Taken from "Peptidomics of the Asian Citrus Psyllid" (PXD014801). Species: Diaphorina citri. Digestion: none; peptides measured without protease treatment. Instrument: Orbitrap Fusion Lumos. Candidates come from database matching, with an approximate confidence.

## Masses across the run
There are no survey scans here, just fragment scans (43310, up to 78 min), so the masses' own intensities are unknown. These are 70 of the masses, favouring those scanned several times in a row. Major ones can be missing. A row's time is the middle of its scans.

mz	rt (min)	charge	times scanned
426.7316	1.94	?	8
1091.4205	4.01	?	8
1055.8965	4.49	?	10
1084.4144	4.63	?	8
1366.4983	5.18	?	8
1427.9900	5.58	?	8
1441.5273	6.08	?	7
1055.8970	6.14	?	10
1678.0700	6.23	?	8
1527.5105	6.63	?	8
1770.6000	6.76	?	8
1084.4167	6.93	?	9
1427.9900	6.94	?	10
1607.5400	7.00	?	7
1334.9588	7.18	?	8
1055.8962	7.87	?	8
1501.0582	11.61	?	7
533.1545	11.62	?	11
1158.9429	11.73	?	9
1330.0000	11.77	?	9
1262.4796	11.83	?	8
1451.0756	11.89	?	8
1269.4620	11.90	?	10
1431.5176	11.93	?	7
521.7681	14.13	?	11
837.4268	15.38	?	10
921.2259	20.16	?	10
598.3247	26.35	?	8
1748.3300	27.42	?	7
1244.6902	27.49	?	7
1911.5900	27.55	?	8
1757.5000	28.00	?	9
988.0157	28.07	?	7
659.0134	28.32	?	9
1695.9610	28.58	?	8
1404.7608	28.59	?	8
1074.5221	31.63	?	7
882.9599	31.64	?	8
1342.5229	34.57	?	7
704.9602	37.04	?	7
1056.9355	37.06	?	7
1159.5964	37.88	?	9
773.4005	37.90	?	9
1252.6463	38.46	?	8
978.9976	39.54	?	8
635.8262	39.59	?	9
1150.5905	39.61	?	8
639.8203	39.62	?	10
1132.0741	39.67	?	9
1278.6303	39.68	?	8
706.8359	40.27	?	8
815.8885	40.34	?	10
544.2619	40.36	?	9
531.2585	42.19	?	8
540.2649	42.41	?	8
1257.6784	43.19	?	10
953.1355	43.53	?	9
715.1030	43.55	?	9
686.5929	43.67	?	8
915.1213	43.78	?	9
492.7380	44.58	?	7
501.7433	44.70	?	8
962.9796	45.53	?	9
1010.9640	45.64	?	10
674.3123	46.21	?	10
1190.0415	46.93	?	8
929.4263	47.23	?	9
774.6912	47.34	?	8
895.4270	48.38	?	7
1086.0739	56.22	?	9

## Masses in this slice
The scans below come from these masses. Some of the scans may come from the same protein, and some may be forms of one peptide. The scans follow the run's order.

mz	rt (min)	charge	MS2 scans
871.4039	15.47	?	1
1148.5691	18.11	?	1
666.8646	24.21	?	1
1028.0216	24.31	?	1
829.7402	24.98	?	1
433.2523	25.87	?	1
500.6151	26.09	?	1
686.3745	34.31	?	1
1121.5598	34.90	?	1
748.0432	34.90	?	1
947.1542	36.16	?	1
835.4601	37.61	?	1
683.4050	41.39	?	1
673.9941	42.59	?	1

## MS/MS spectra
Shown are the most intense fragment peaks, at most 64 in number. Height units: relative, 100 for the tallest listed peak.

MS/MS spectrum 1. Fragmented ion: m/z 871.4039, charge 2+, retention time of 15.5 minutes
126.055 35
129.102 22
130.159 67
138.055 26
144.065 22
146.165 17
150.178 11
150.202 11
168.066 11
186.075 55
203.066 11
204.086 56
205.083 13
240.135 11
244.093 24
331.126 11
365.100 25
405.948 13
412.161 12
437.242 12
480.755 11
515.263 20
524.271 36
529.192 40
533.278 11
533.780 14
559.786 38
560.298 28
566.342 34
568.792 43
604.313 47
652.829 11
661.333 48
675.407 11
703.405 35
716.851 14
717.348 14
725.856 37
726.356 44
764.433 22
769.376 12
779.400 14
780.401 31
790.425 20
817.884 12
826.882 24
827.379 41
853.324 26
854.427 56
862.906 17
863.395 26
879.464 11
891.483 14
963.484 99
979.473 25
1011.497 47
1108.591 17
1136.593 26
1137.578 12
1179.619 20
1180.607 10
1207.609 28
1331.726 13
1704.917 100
Peaks accounted for: y2 +DA (205.083), b5 (566.342), b6 +H (703.405), b7 +S (790.425), b8 +T (891.483), b10²⁺ +SS (533.278), b11 +A (1136.593), b11²⁺ (568.792), b12 +A (1207.609), b12²⁺ (604.313), b13²⁺ +N (661.333), b14²⁺ +E (725.856), b15²⁺ +S (769.376), b16²⁺ +D (826.882), y16-NH3²⁺ (827.379), b8-H2O²⁺ (437.242), b9-H2O²⁺ (480.755), b10-H2O²⁺ (524.271), b11-H2O²⁺ (559.786), b13-NH3²⁺ (652.829), b14-H2O²⁺ (716.851), b14-NH3²⁺ (717.348), b16-H2O²⁺ (817.884), a6 (675.407), a11 (1108.591), a12 (1179.619), prec-NH3²⁺ (862.906), internal-NES (331.126), b10²⁺ M+1 (533.780), b14²⁺ M+1 (726.356)
Peptide call: APRLQHSTSSAANESDA
Posterior probability: 0.99
From: ATPase family AAA domain-containing protein 1-like (LOC103506364, A0A3Q0ILV3)

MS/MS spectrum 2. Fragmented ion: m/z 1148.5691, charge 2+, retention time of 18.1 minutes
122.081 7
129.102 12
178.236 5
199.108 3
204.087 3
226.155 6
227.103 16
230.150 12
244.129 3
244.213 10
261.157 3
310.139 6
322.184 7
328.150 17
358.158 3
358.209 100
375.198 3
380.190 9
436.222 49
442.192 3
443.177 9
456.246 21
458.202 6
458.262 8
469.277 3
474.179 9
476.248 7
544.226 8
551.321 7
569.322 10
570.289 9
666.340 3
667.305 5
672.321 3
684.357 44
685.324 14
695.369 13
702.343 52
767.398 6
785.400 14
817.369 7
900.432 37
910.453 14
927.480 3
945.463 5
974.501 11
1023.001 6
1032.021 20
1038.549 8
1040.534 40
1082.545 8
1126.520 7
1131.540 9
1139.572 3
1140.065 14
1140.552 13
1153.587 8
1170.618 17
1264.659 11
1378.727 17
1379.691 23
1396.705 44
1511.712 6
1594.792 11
Peaks accounted for: y2 +KN (261.157), y3 +N (375.198), y4 +T (476.248), y6 +PE (702.343), y7 +D (817.369), y8 +K (945.463), y10 +PK (1170.618), y12 +PE (1396.705), y16²⁺ (927.480), y18²⁺ +PE (1040.534), b4 (443.177), b5 +T (544.226), b6 +K (672.321), b7 +I (785.400), b8 +D (900.432), b10 +PE (1126.520), b14 (1594.792), b19²⁺ (1082.545), y2-NH3 (244.129), y6-NH3 (685.324), y10-NH3 (1153.587), y12-NH3 (1379.691), y18-NH3²⁺ (1032.021), b7-H2O (767.398), prec-H2O²⁺ (1139.572), prec-NH3²⁺ (1140.065), internal-PE-CO (199.108), internal-PK (226.155), internal-PE (227.103), internal-TK (230.150), internal-PET-H2O (310.139), internal-PET (328.150), internal-PETN (442.192), internal-PETK (456.246), internal-TKID (458.262), internal-PKKD (469.277), internal-PETNK (570.289), internal-PETKID (684.357), internal-PEPKKD (695.369)
Peptide call: TDPETKIDPEPKKDPETNKN
Posterior probability: 0.99
From: Protein TsetseEP-like (LOC103519155, A0A1S3DI99)

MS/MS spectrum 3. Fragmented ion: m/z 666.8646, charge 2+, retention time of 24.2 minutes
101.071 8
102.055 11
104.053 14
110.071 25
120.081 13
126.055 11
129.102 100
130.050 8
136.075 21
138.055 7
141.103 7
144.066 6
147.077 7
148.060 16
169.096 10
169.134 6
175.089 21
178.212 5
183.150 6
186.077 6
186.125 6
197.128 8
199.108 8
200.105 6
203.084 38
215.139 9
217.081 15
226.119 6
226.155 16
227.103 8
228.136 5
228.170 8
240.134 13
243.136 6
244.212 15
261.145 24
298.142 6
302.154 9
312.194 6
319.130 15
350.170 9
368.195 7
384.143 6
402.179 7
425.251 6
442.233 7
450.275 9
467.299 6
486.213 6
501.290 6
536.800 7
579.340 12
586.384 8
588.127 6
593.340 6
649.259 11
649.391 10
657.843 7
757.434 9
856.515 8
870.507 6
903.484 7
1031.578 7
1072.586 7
Peaks accounted for: y1 +E (148.060), y2 +L (261.145), y8 (903.484), y9 +K (1031.578), b2 +MA (203.084), b3 +V (302.154), b5 +KA (501.290), b7 +KQ (757.434), b8 +V (856.515), b10 +SE (1072.586), b10²⁺ (536.800), b11²⁺ +L (593.340), y1-H2O (130.050), y2-H2O (243.136), a2 (175.089), Imm-Q (101.071), Imm-E (102.055), Imm-M (104.053)
Peptide call: MAVKAKQVSELE
Posterior probability: 0.99
From: Spectrin beta chain (LOC103507435, A0A1S3CZ92)

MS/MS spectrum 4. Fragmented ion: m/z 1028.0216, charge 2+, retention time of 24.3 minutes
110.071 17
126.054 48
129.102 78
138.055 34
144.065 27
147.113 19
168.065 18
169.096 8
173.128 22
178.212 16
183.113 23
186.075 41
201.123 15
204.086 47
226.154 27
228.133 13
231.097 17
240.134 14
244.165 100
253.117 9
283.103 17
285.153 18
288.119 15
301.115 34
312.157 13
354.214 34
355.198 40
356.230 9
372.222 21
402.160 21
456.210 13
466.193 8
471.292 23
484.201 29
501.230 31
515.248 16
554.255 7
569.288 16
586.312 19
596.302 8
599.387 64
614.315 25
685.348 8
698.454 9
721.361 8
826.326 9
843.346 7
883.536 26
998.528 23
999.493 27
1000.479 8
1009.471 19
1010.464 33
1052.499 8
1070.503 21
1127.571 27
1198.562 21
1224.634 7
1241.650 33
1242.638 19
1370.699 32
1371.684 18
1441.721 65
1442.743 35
Peaks accounted for: y1 +K (147.113), y2 +P (244.165), y3 +Q (372.222), y4 +V (471.292), y5 +K (599.387), y6 +V (698.454), y8 +NA (883.536), y11 +NED (1241.650), y12 +E (1370.699), y13 +A (1441.721), y13²⁺ (721.361), b2 +VT (201.123), b5 +EGN (501.230), b6 +I (614.315), b7 +A (685.348), y1-H2O (129.102), y2-H2O (226.154), y3-H2O (354.214), y3-NH3 (355.198), y11-NH3 (1224.634), b2-H2O (183.113), b3-H2O (312.157), b5-NH3 (484.201), b6-H2O (596.302), a2 (173.128), internal-NI (228.133), internal-TE (231.097), internal-EGN-H2O (283.103), internal-GNI (285.153), internal-TEG (288.119), internal-EGN (301.115), internal-KVQ (356.230), internal-TEGN (402.160)
Peptide call: VTEGNIAENEDNAVKVQPK
Posterior probability: 0.99
From: Signal recognition particle subunit SRP68 (LOC103508514, A0A1S4EAW6)

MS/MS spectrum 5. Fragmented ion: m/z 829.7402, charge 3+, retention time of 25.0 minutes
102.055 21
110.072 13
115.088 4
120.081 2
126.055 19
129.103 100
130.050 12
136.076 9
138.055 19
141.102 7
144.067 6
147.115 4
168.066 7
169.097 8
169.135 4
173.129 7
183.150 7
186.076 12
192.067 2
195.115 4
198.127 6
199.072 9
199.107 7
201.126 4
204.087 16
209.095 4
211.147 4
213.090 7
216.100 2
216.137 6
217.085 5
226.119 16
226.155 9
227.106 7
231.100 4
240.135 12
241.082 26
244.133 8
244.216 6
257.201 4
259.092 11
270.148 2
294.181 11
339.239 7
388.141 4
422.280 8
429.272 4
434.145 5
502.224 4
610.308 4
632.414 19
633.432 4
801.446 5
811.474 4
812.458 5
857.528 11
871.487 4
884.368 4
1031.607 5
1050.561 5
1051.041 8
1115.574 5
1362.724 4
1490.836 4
Peaks accounted for: y1 +K (147.115), y2 +F (294.181), y3 +K (422.280), y5 +PI (632.414), y7 +PQ (857.528), y7²⁺ (429.272), y9 +SS (1031.607), y12 +SED (1362.724), y19²⁺ (1050.561), b1 +(ac)-S (130.050), b2 +E (259.092), b3 +E (388.141), y1-H2O (129.103), b2-H2O (241.082), a1 (102.055), a2 (231.100), internal-PIK (339.239), Imm-H (110.072), Imm-F (120.081)
Peptide call: (ac)-SEEGSSQHIKSEDSSPQPIKFK
Posterior probability: 0.90
From: Telomere length and silencing protein 1 homolog (LOC103514784, A0A1S3DAJ6)

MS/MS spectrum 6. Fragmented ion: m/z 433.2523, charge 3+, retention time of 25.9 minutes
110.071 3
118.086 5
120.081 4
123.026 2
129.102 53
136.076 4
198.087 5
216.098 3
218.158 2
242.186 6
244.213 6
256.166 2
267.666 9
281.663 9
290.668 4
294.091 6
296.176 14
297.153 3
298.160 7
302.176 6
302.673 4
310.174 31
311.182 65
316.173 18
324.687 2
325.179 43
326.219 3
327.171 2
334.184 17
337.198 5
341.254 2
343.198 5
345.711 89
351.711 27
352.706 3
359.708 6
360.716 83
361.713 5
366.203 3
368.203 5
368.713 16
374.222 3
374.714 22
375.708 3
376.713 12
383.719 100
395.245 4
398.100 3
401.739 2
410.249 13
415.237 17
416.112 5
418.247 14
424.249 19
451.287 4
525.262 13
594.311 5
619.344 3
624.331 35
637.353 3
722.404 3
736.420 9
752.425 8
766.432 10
Peaks accounted for: y7 (736.420), b6 (619.344), Imm-F (120.081)
Peptide call: TFVTLGVFTSII
Posterior probability: 0.55
From: Nose resistant to fluoxetine protein 6-like (LOC103508358, A0A3Q0IVX2), if the peptide is right

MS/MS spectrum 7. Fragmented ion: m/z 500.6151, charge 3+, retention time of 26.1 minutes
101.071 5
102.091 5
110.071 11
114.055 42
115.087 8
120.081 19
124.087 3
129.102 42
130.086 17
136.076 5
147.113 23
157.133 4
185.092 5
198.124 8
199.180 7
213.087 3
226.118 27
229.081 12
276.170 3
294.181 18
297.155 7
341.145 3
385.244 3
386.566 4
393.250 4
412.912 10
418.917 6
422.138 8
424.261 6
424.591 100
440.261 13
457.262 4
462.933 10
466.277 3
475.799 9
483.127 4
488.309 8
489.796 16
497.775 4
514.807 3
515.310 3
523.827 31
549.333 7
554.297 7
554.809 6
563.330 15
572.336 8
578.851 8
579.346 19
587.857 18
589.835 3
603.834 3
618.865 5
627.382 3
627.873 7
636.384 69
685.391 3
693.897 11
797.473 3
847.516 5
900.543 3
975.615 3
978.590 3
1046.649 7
Peaks accounted for: y1 +K (147.113), y2 +F (294.181), y3 +V (393.250), y7 (847.516), y7²⁺ (424.261), y8 +K (975.615), y8²⁺ (488.309), y9 +A (1046.649), y9²⁺ (523.827), y10²⁺ +Q (587.857), y11²⁺ +P (636.384), y11³⁺ (424.591), y12²⁺ +D (693.897), y12³⁺ (462.933), b1 +(ac)-A (114.055), b2 +D (229.081), b10²⁺ (554.297), b11²⁺ +V (603.834), y1-H2O (129.102), y1-NH3 (130.086), y2-H2O (276.170), y9-NH3²⁺ (515.310), y10-NH3²⁺ (579.346), y11-NH3²⁺ (627.873), internal-DP-CO (185.092), internal-PQ-CO (198.124), internal-DP (213.087), internal-PQ (226.118), internal-PQA (297.155), internal-DPQ (341.145), Imm-Q (101.071), Imm-F (120.081)
Peptide call: (ac)-ADPQAKGRLQVFK
Posterior probability: 0.99
From: Importin subunit alpha (LOC103511808, A0A1S3D5E1)

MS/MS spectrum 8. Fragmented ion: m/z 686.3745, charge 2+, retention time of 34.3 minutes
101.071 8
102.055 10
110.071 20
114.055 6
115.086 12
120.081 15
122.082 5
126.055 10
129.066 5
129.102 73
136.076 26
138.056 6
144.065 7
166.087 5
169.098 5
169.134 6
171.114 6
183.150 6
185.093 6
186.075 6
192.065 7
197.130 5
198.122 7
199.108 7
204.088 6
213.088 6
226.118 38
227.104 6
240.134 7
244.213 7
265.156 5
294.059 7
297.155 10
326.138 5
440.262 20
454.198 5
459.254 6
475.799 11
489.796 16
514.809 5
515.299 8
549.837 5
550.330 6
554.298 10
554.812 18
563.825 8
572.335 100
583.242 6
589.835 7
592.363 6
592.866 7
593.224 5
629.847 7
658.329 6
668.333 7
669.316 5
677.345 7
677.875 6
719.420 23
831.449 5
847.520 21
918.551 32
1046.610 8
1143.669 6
Compared with scan 7, the neutral mass is about 128.09 Da lighter. Recurring here: that scan's b1 and b10²⁺. Moved by the same mass: that scan's y2 to 166.087 (y1 here), y3 to 265.156 (y2 here), y7 to 719.420 (y6 here), y8 to 847.520 (y7 here), y9 to 918.551 (y8 here).
Peaks accounted for: y1 +F (166.087), y2 +V (265.156), y6 (719.420), y7 +K (847.520), y8 +A (918.551), y9 +Q (1046.610), y10 +P (1143.669), y10²⁺ (572.335), y11²⁺ +D (629.847), b1 +(ac)-A (114.055), b3 +DP (326.138), b4 +Q (454.198), b10²⁺ (554.298), y9-NH3²⁺ (515.299), y10-NH3²⁺ (563.825), internal-PQA (297.155), Imm-Q (101.071), Imm-F (120.081)
Peptide call: (ac)-ADPQAKGRLQVF
Posterior probability: 0.99
From: Importin subunit alpha (LOC103511808, A0A1S3D5E1)

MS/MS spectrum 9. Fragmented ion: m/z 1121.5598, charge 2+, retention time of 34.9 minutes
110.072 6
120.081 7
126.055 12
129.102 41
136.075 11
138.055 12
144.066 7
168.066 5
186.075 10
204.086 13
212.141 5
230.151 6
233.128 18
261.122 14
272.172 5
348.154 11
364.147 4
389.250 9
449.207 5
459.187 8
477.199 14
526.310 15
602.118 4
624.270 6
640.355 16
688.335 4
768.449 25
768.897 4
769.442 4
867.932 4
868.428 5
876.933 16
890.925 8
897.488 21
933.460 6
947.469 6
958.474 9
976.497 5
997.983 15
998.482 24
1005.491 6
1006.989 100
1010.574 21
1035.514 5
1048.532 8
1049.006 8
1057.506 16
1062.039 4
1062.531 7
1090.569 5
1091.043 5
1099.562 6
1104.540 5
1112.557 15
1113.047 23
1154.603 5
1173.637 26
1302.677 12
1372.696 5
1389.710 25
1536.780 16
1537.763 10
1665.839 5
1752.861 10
Peaks accounted for: y3 +RIT (389.250), y4 +H (526.310), y5 +N (640.355), y6 +K (768.449), y7 +E (897.488), y8 +L (1010.574), y9 +Y (1173.637), y10 +E (1302.677), y11 +S (1389.710), y12 +F (1536.780), y12²⁺ (768.897), y13 +E (1665.839), y14 +S (1752.861), y14²⁺ (876.933), y15²⁺ +Y (958.474), y16²⁺ +P (1006.989), y17²⁺ +T (1057.506), b2 +KT (230.151), b16²⁺ (1005.491), b17²⁺ +I (1062.039), y11-NH3 (1372.696), y14-H2O²⁺ (867.932), y14-NH3²⁺ (868.428), y16-H2O²⁺ (997.983), y16-NH3²⁺ (998.482), y17-NH3²⁺ (1049.006), b2-H2O (212.141), b6-H2O (688.335), prec-H2O²⁺ (1112.557), prec-NH3²⁺ (1113.047), internal-PY-CO (233.128), internal-PY (261.122), internal-PYS (348.154), internal-PYSE (477.199), internal-PYSEF (624.270), Imm-H (110.072), Imm-F (120.081), Imm-Y (136.075), b17²⁺ M+1 (1062.531)
Peptide call: KTPYSEFSEYLEKNHRIT
Posterior probability: 0.99
From: Small ribosomal subunit protein uS5 (LOC103510157, Q0PXW7)

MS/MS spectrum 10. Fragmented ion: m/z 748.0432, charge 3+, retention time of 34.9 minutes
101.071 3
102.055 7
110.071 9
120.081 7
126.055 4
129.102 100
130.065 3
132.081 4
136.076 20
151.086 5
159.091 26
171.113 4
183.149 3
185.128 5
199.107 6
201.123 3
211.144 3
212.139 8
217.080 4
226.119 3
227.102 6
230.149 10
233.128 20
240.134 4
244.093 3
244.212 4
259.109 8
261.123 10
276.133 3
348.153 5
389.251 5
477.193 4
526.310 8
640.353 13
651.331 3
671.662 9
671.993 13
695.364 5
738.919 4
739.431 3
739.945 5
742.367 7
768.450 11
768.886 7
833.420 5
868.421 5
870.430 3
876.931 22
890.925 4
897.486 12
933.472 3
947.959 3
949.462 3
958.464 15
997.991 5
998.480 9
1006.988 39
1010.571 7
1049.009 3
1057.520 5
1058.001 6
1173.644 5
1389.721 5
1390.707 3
Same neutral mass as scan 9, at another charge and at about the same time. The peaks in common include scan 9's y8, y9, y11, y12²⁺, y14²⁺, y15²⁺, y16²⁺ and y17²⁺.
Peaks accounted for: y3 +RIT (389.251), y4 +H (526.310), y5 +N (640.353), y6 +K (768.450), y7 +E (897.486), y8 +L (1010.571), y9 +Y (1173.644), y11 +SE (1389.721), y11²⁺ (695.364), y12²⁺ +F (768.886), y13²⁺ +E (833.420), y14²⁺ +S (876.931), y15²⁺ +Y (958.464), y16²⁺ +P (1006.988), y16³⁺ (671.662), y17²⁺ +T (1057.520), b2 +KT (230.149), y1-H2O (102.055), y14-NH3²⁺ (868.421), y15-H2O²⁺ (949.462), y16-H2O²⁺ (997.991), y16-NH3²⁺ (998.480), y17-NH3²⁺ (1049.009), b2-H2O (212.139), prec-NH3³⁺ (742.367), internal-TP-CO (171.113), internal-TP (199.107), internal-SE (217.080), internal-PY-CO (233.128), internal-PY (261.123), internal-PYS (348.153), Imm-H (110.071), Imm-F (120.081), Imm-Y (136.076), y16³⁺ M+1 (671.993)
Peptide call: KTPYSEFSEYLEKNHRIT
Posterior probability: 0.99
From: Small ribosomal subunit protein uS5 (LOC103510157, Q0PXW7)

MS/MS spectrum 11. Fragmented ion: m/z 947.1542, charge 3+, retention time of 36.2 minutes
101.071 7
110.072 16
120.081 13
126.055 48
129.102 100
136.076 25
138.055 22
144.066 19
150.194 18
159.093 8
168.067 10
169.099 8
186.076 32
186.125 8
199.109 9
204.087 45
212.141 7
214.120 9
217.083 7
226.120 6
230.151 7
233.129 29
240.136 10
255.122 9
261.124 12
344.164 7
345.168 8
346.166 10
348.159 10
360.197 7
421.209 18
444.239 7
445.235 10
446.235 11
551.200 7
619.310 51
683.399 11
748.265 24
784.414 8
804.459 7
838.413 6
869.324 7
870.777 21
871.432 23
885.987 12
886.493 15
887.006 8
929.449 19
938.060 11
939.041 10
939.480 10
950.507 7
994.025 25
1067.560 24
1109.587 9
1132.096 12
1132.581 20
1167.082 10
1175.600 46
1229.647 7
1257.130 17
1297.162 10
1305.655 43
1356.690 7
Compared with scan 10, this peptide measures about 597.33 Da heavier. Recurring here: scan 10's b2. Moved by the same mass, divided by the ion's charge: that scan's y11²⁺ to 994.025 (y17²⁺ here), y12²⁺ to 1067.560 (y18²⁺ here), y14²⁺ to 1175.600 (y20²⁺ here), y15²⁺ to 1257.130 (y21²⁺ here), y16²⁺ to 1305.655 (y22²⁺ here).
Peaks accounted for: y12²⁺ (683.399), y14²⁺ +LE (804.459), y15²⁺ +Y (885.987), y16²⁺ +E (950.507), y17²⁺ +S (994.025), y18²⁺ +F (1067.560), y20²⁺ +SE (1175.600), y21²⁺ +Y (1257.130), y22²⁺ +P (1305.655), y22³⁺ (870.777), b2 +KT (230.151), y20-NH3²⁺ (1167.082), b2-H2O (212.141), internal-PYS (348.159), Imm-H (110.072), Imm-F (120.081), Imm-Y (136.076), y15²⁺ M+1 (886.493)
Peptide call: KTPYSEFSEYLEKNHRITGARLEA
Posterior probability: 0.90
From: Small ribosomal subunit protein uS5 (LOC103510157, Q0PXW7)

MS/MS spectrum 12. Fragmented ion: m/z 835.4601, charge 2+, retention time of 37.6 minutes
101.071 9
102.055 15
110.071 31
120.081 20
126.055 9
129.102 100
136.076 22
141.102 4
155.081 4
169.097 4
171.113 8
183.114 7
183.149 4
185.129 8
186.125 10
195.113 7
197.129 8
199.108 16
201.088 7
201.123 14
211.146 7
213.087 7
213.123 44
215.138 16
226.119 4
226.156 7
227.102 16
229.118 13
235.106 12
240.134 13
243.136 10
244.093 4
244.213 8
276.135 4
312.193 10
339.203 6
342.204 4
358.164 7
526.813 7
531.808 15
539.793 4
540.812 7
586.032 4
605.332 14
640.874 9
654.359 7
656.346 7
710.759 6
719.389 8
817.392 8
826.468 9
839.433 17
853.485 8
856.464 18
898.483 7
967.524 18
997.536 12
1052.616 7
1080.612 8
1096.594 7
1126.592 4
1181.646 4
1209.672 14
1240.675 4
Peaks accounted for: b2 +(ac)-AV (213.123), b3 +V (312.193), b6 +GER (654.359), b8 +AN (839.433), b9 +K (967.524), b10 +I (1080.612), b10²⁺ (540.812), b11 +E (1209.672), b11²⁺ (605.332), b13²⁺ +VE (719.389), y1-H2O (102.055), y2-H2O (215.138), b2-H2O (195.113), b10-H2O²⁺ (531.808), a2 (185.129), a10 (1052.616), prec-H2O²⁺ (826.468), internal-IEV (342.204)
Peptide call: (ac)-AVVGERANKIEVELT
Posterior probability: 0.99
From: Phosphatidylinositol 4-phosphate 5-kinase type-1 alpha-like isoform X1 (LOC103506746, A0A1S4E8G8)

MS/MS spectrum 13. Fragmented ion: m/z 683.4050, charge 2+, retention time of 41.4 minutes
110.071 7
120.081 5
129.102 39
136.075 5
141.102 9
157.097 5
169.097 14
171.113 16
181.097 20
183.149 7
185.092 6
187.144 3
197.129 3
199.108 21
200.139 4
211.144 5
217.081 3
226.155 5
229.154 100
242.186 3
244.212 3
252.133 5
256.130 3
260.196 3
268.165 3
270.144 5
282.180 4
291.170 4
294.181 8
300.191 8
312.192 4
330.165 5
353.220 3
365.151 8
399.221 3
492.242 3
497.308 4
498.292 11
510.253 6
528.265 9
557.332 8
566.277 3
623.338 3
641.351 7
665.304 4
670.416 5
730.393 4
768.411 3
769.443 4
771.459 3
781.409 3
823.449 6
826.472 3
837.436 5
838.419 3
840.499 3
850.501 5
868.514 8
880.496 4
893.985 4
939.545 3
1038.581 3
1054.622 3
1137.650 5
Peaks accounted for: y2 +PL (229.154), y3 +A (300.191), y5 +PT (498.292), y10 (1054.622), b2 +PT (199.108), b3 +I (312.192), b4 +S (399.221), b5 +E (528.265), b6 +I (641.351), b7 +K (769.443), b8 +V (868.514), b11 +PTA (1137.650), y2-H2O (211.144), y3-H2O (282.180), b2-H2O (181.097), b3-H2O (294.181), b5-H2O (510.253), b6-H2O (623.338), b8-H2O (850.501), a2 (171.113), internal-AP-CO (141.102), internal-AP (169.097), internal-VP (197.129), internal-SE (217.081), internal-IK (242.186), internal-PTA-H2O (252.133), internal-PTA (270.144), internal-ISE (330.165)
Peptide call: PTISEIKVPTAPL
Posterior probability: 0.99
From: Required for meiotic nuclear division protein 1 homolog (LOC113469867, A0A3Q0J5G2)

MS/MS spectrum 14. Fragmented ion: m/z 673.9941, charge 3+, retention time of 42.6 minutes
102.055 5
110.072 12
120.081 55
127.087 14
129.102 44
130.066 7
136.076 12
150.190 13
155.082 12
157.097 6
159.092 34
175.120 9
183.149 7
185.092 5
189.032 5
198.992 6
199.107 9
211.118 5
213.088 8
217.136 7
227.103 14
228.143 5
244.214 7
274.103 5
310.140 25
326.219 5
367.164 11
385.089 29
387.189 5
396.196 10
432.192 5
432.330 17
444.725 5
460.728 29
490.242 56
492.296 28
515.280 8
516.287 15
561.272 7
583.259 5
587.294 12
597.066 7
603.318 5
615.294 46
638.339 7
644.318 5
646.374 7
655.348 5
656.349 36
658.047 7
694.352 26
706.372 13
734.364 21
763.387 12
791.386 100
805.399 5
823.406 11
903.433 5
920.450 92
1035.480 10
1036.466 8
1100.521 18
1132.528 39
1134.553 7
Peaks accounted for: y1 +R (175.120), y4 +FGL (492.296), y6 +SD (694.352), y7 +E (823.406), y8 +P (920.450), y8²⁺ (460.728), y9 +D (1035.480), y10 +P (1132.528), y11²⁺ +P (615.294), b2 +AR (228.143), b4 +FD (490.242), b5 +P (587.294), b6 +F (734.364), b7 +G (791.386), b7²⁺ (396.196), b8²⁺ +P (444.725), b10 +PD (1100.521), y8-NH3 (903.433), b2-NH3 (211.118), b7-H2O²⁺ (387.189), a6 (706.372), a7 (763.387), internal-GP-CO (127.087), internal-GP (155.082), internal-DP-CO (185.092), internal-PE-CO (199.107), internal-DP (213.088), internal-PE (227.103), internal-PPD (310.140), internal-GPPD (367.164), Imm-E (102.055), Imm-F (120.081)
Peptide call: ARFDPFGPPDPESDFGLR
Posterior probability: 0.99
From: Proteasome inhibitor PI31 subunit (LOC103517795, A0A1S3DGC0)

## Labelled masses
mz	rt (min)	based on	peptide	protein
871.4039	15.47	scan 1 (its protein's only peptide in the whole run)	APRLQHSTSSAANESDA	ATPase family AAA domain-containing protein 1-like (A0A3Q0ILV3) (rests on one peptide)
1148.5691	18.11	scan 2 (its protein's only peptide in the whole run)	TDPETKIDPEPKKDPETNKN	Protein TsetseEP-like (A0A1S3DI99) (rests on one peptide)
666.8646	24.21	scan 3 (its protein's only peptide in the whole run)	MAVKAKQVSELE	Spectrin beta chain (A0A1S3CZ92) (rests on one peptide)
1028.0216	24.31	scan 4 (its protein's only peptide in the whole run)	VTEGNIAENEDNAVKVQPK	Signal recognition particle subunit SRP68 (A0A1S4EAW6) (rests on one peptide)
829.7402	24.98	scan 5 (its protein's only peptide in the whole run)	(ac)-SEEGSSQHIKSEDSSPQPIKFK	Telomere length and silencing protein 1 homolog (A0A1S3DAJ6) (rests on one peptide)
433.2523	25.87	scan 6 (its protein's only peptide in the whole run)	TFVTLGVFTSII (uncertain)	Nose resistant to fluoxetine protein 6-like (A0A3Q0IVX2), if the peptide is right (rests on one peptide)
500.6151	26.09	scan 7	(ac)-ADPQAKGRLQVFK	Importin subunit alpha (A0A1S3D5E1)
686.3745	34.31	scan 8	(ac)-ADPQAKGRLQVF	Importin subunit alpha (A0A1S3D5E1)
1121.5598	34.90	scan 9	KTPYSEFSEYLEKNHRIT	Small ribosomal subunit protein uS5 (Q0PXW7)
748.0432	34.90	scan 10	KTPYSEFSEYLEKNHRIT	Small ribosomal subunit protein uS5 (Q0PXW7)
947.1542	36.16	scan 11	KTPYSEFSEYLEKNHRITGARLEA	Small ribosomal subunit protein uS5 (Q0PXW7)
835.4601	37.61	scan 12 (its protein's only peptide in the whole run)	(ac)-AVVGERANKIEVELT	Phosphatidylinositol 4-phosphate 5-kinase type-1 alpha-like isoform X1 (A0A1S4E8G8) (rests on one peptide)
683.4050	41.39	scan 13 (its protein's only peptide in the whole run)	PTISEIKVPTAPL	Required for meiotic nuclear division protein 1 homolog (A0A3Q0J5G2) (rests on one peptide)
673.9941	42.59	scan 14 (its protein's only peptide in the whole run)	ARFDPFGPPDPESDFGLR	Proteasome inhibitor PI31 subunit (A0A1S3DGC0) (rests on one peptide)

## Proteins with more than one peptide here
- Scans 7 and 8: 2 peptides of Importin subunit alpha (LOC103511808, A0A1S3D5E1). These scans cover residues 2-14 of its 514 residues.
- Scans 9, 10 and 11: 2 peptides of Small ribosomal subunit protein uS5 (LOC103510157, Q0PXW7). These scans cover residues 250-273 of its 273 residues.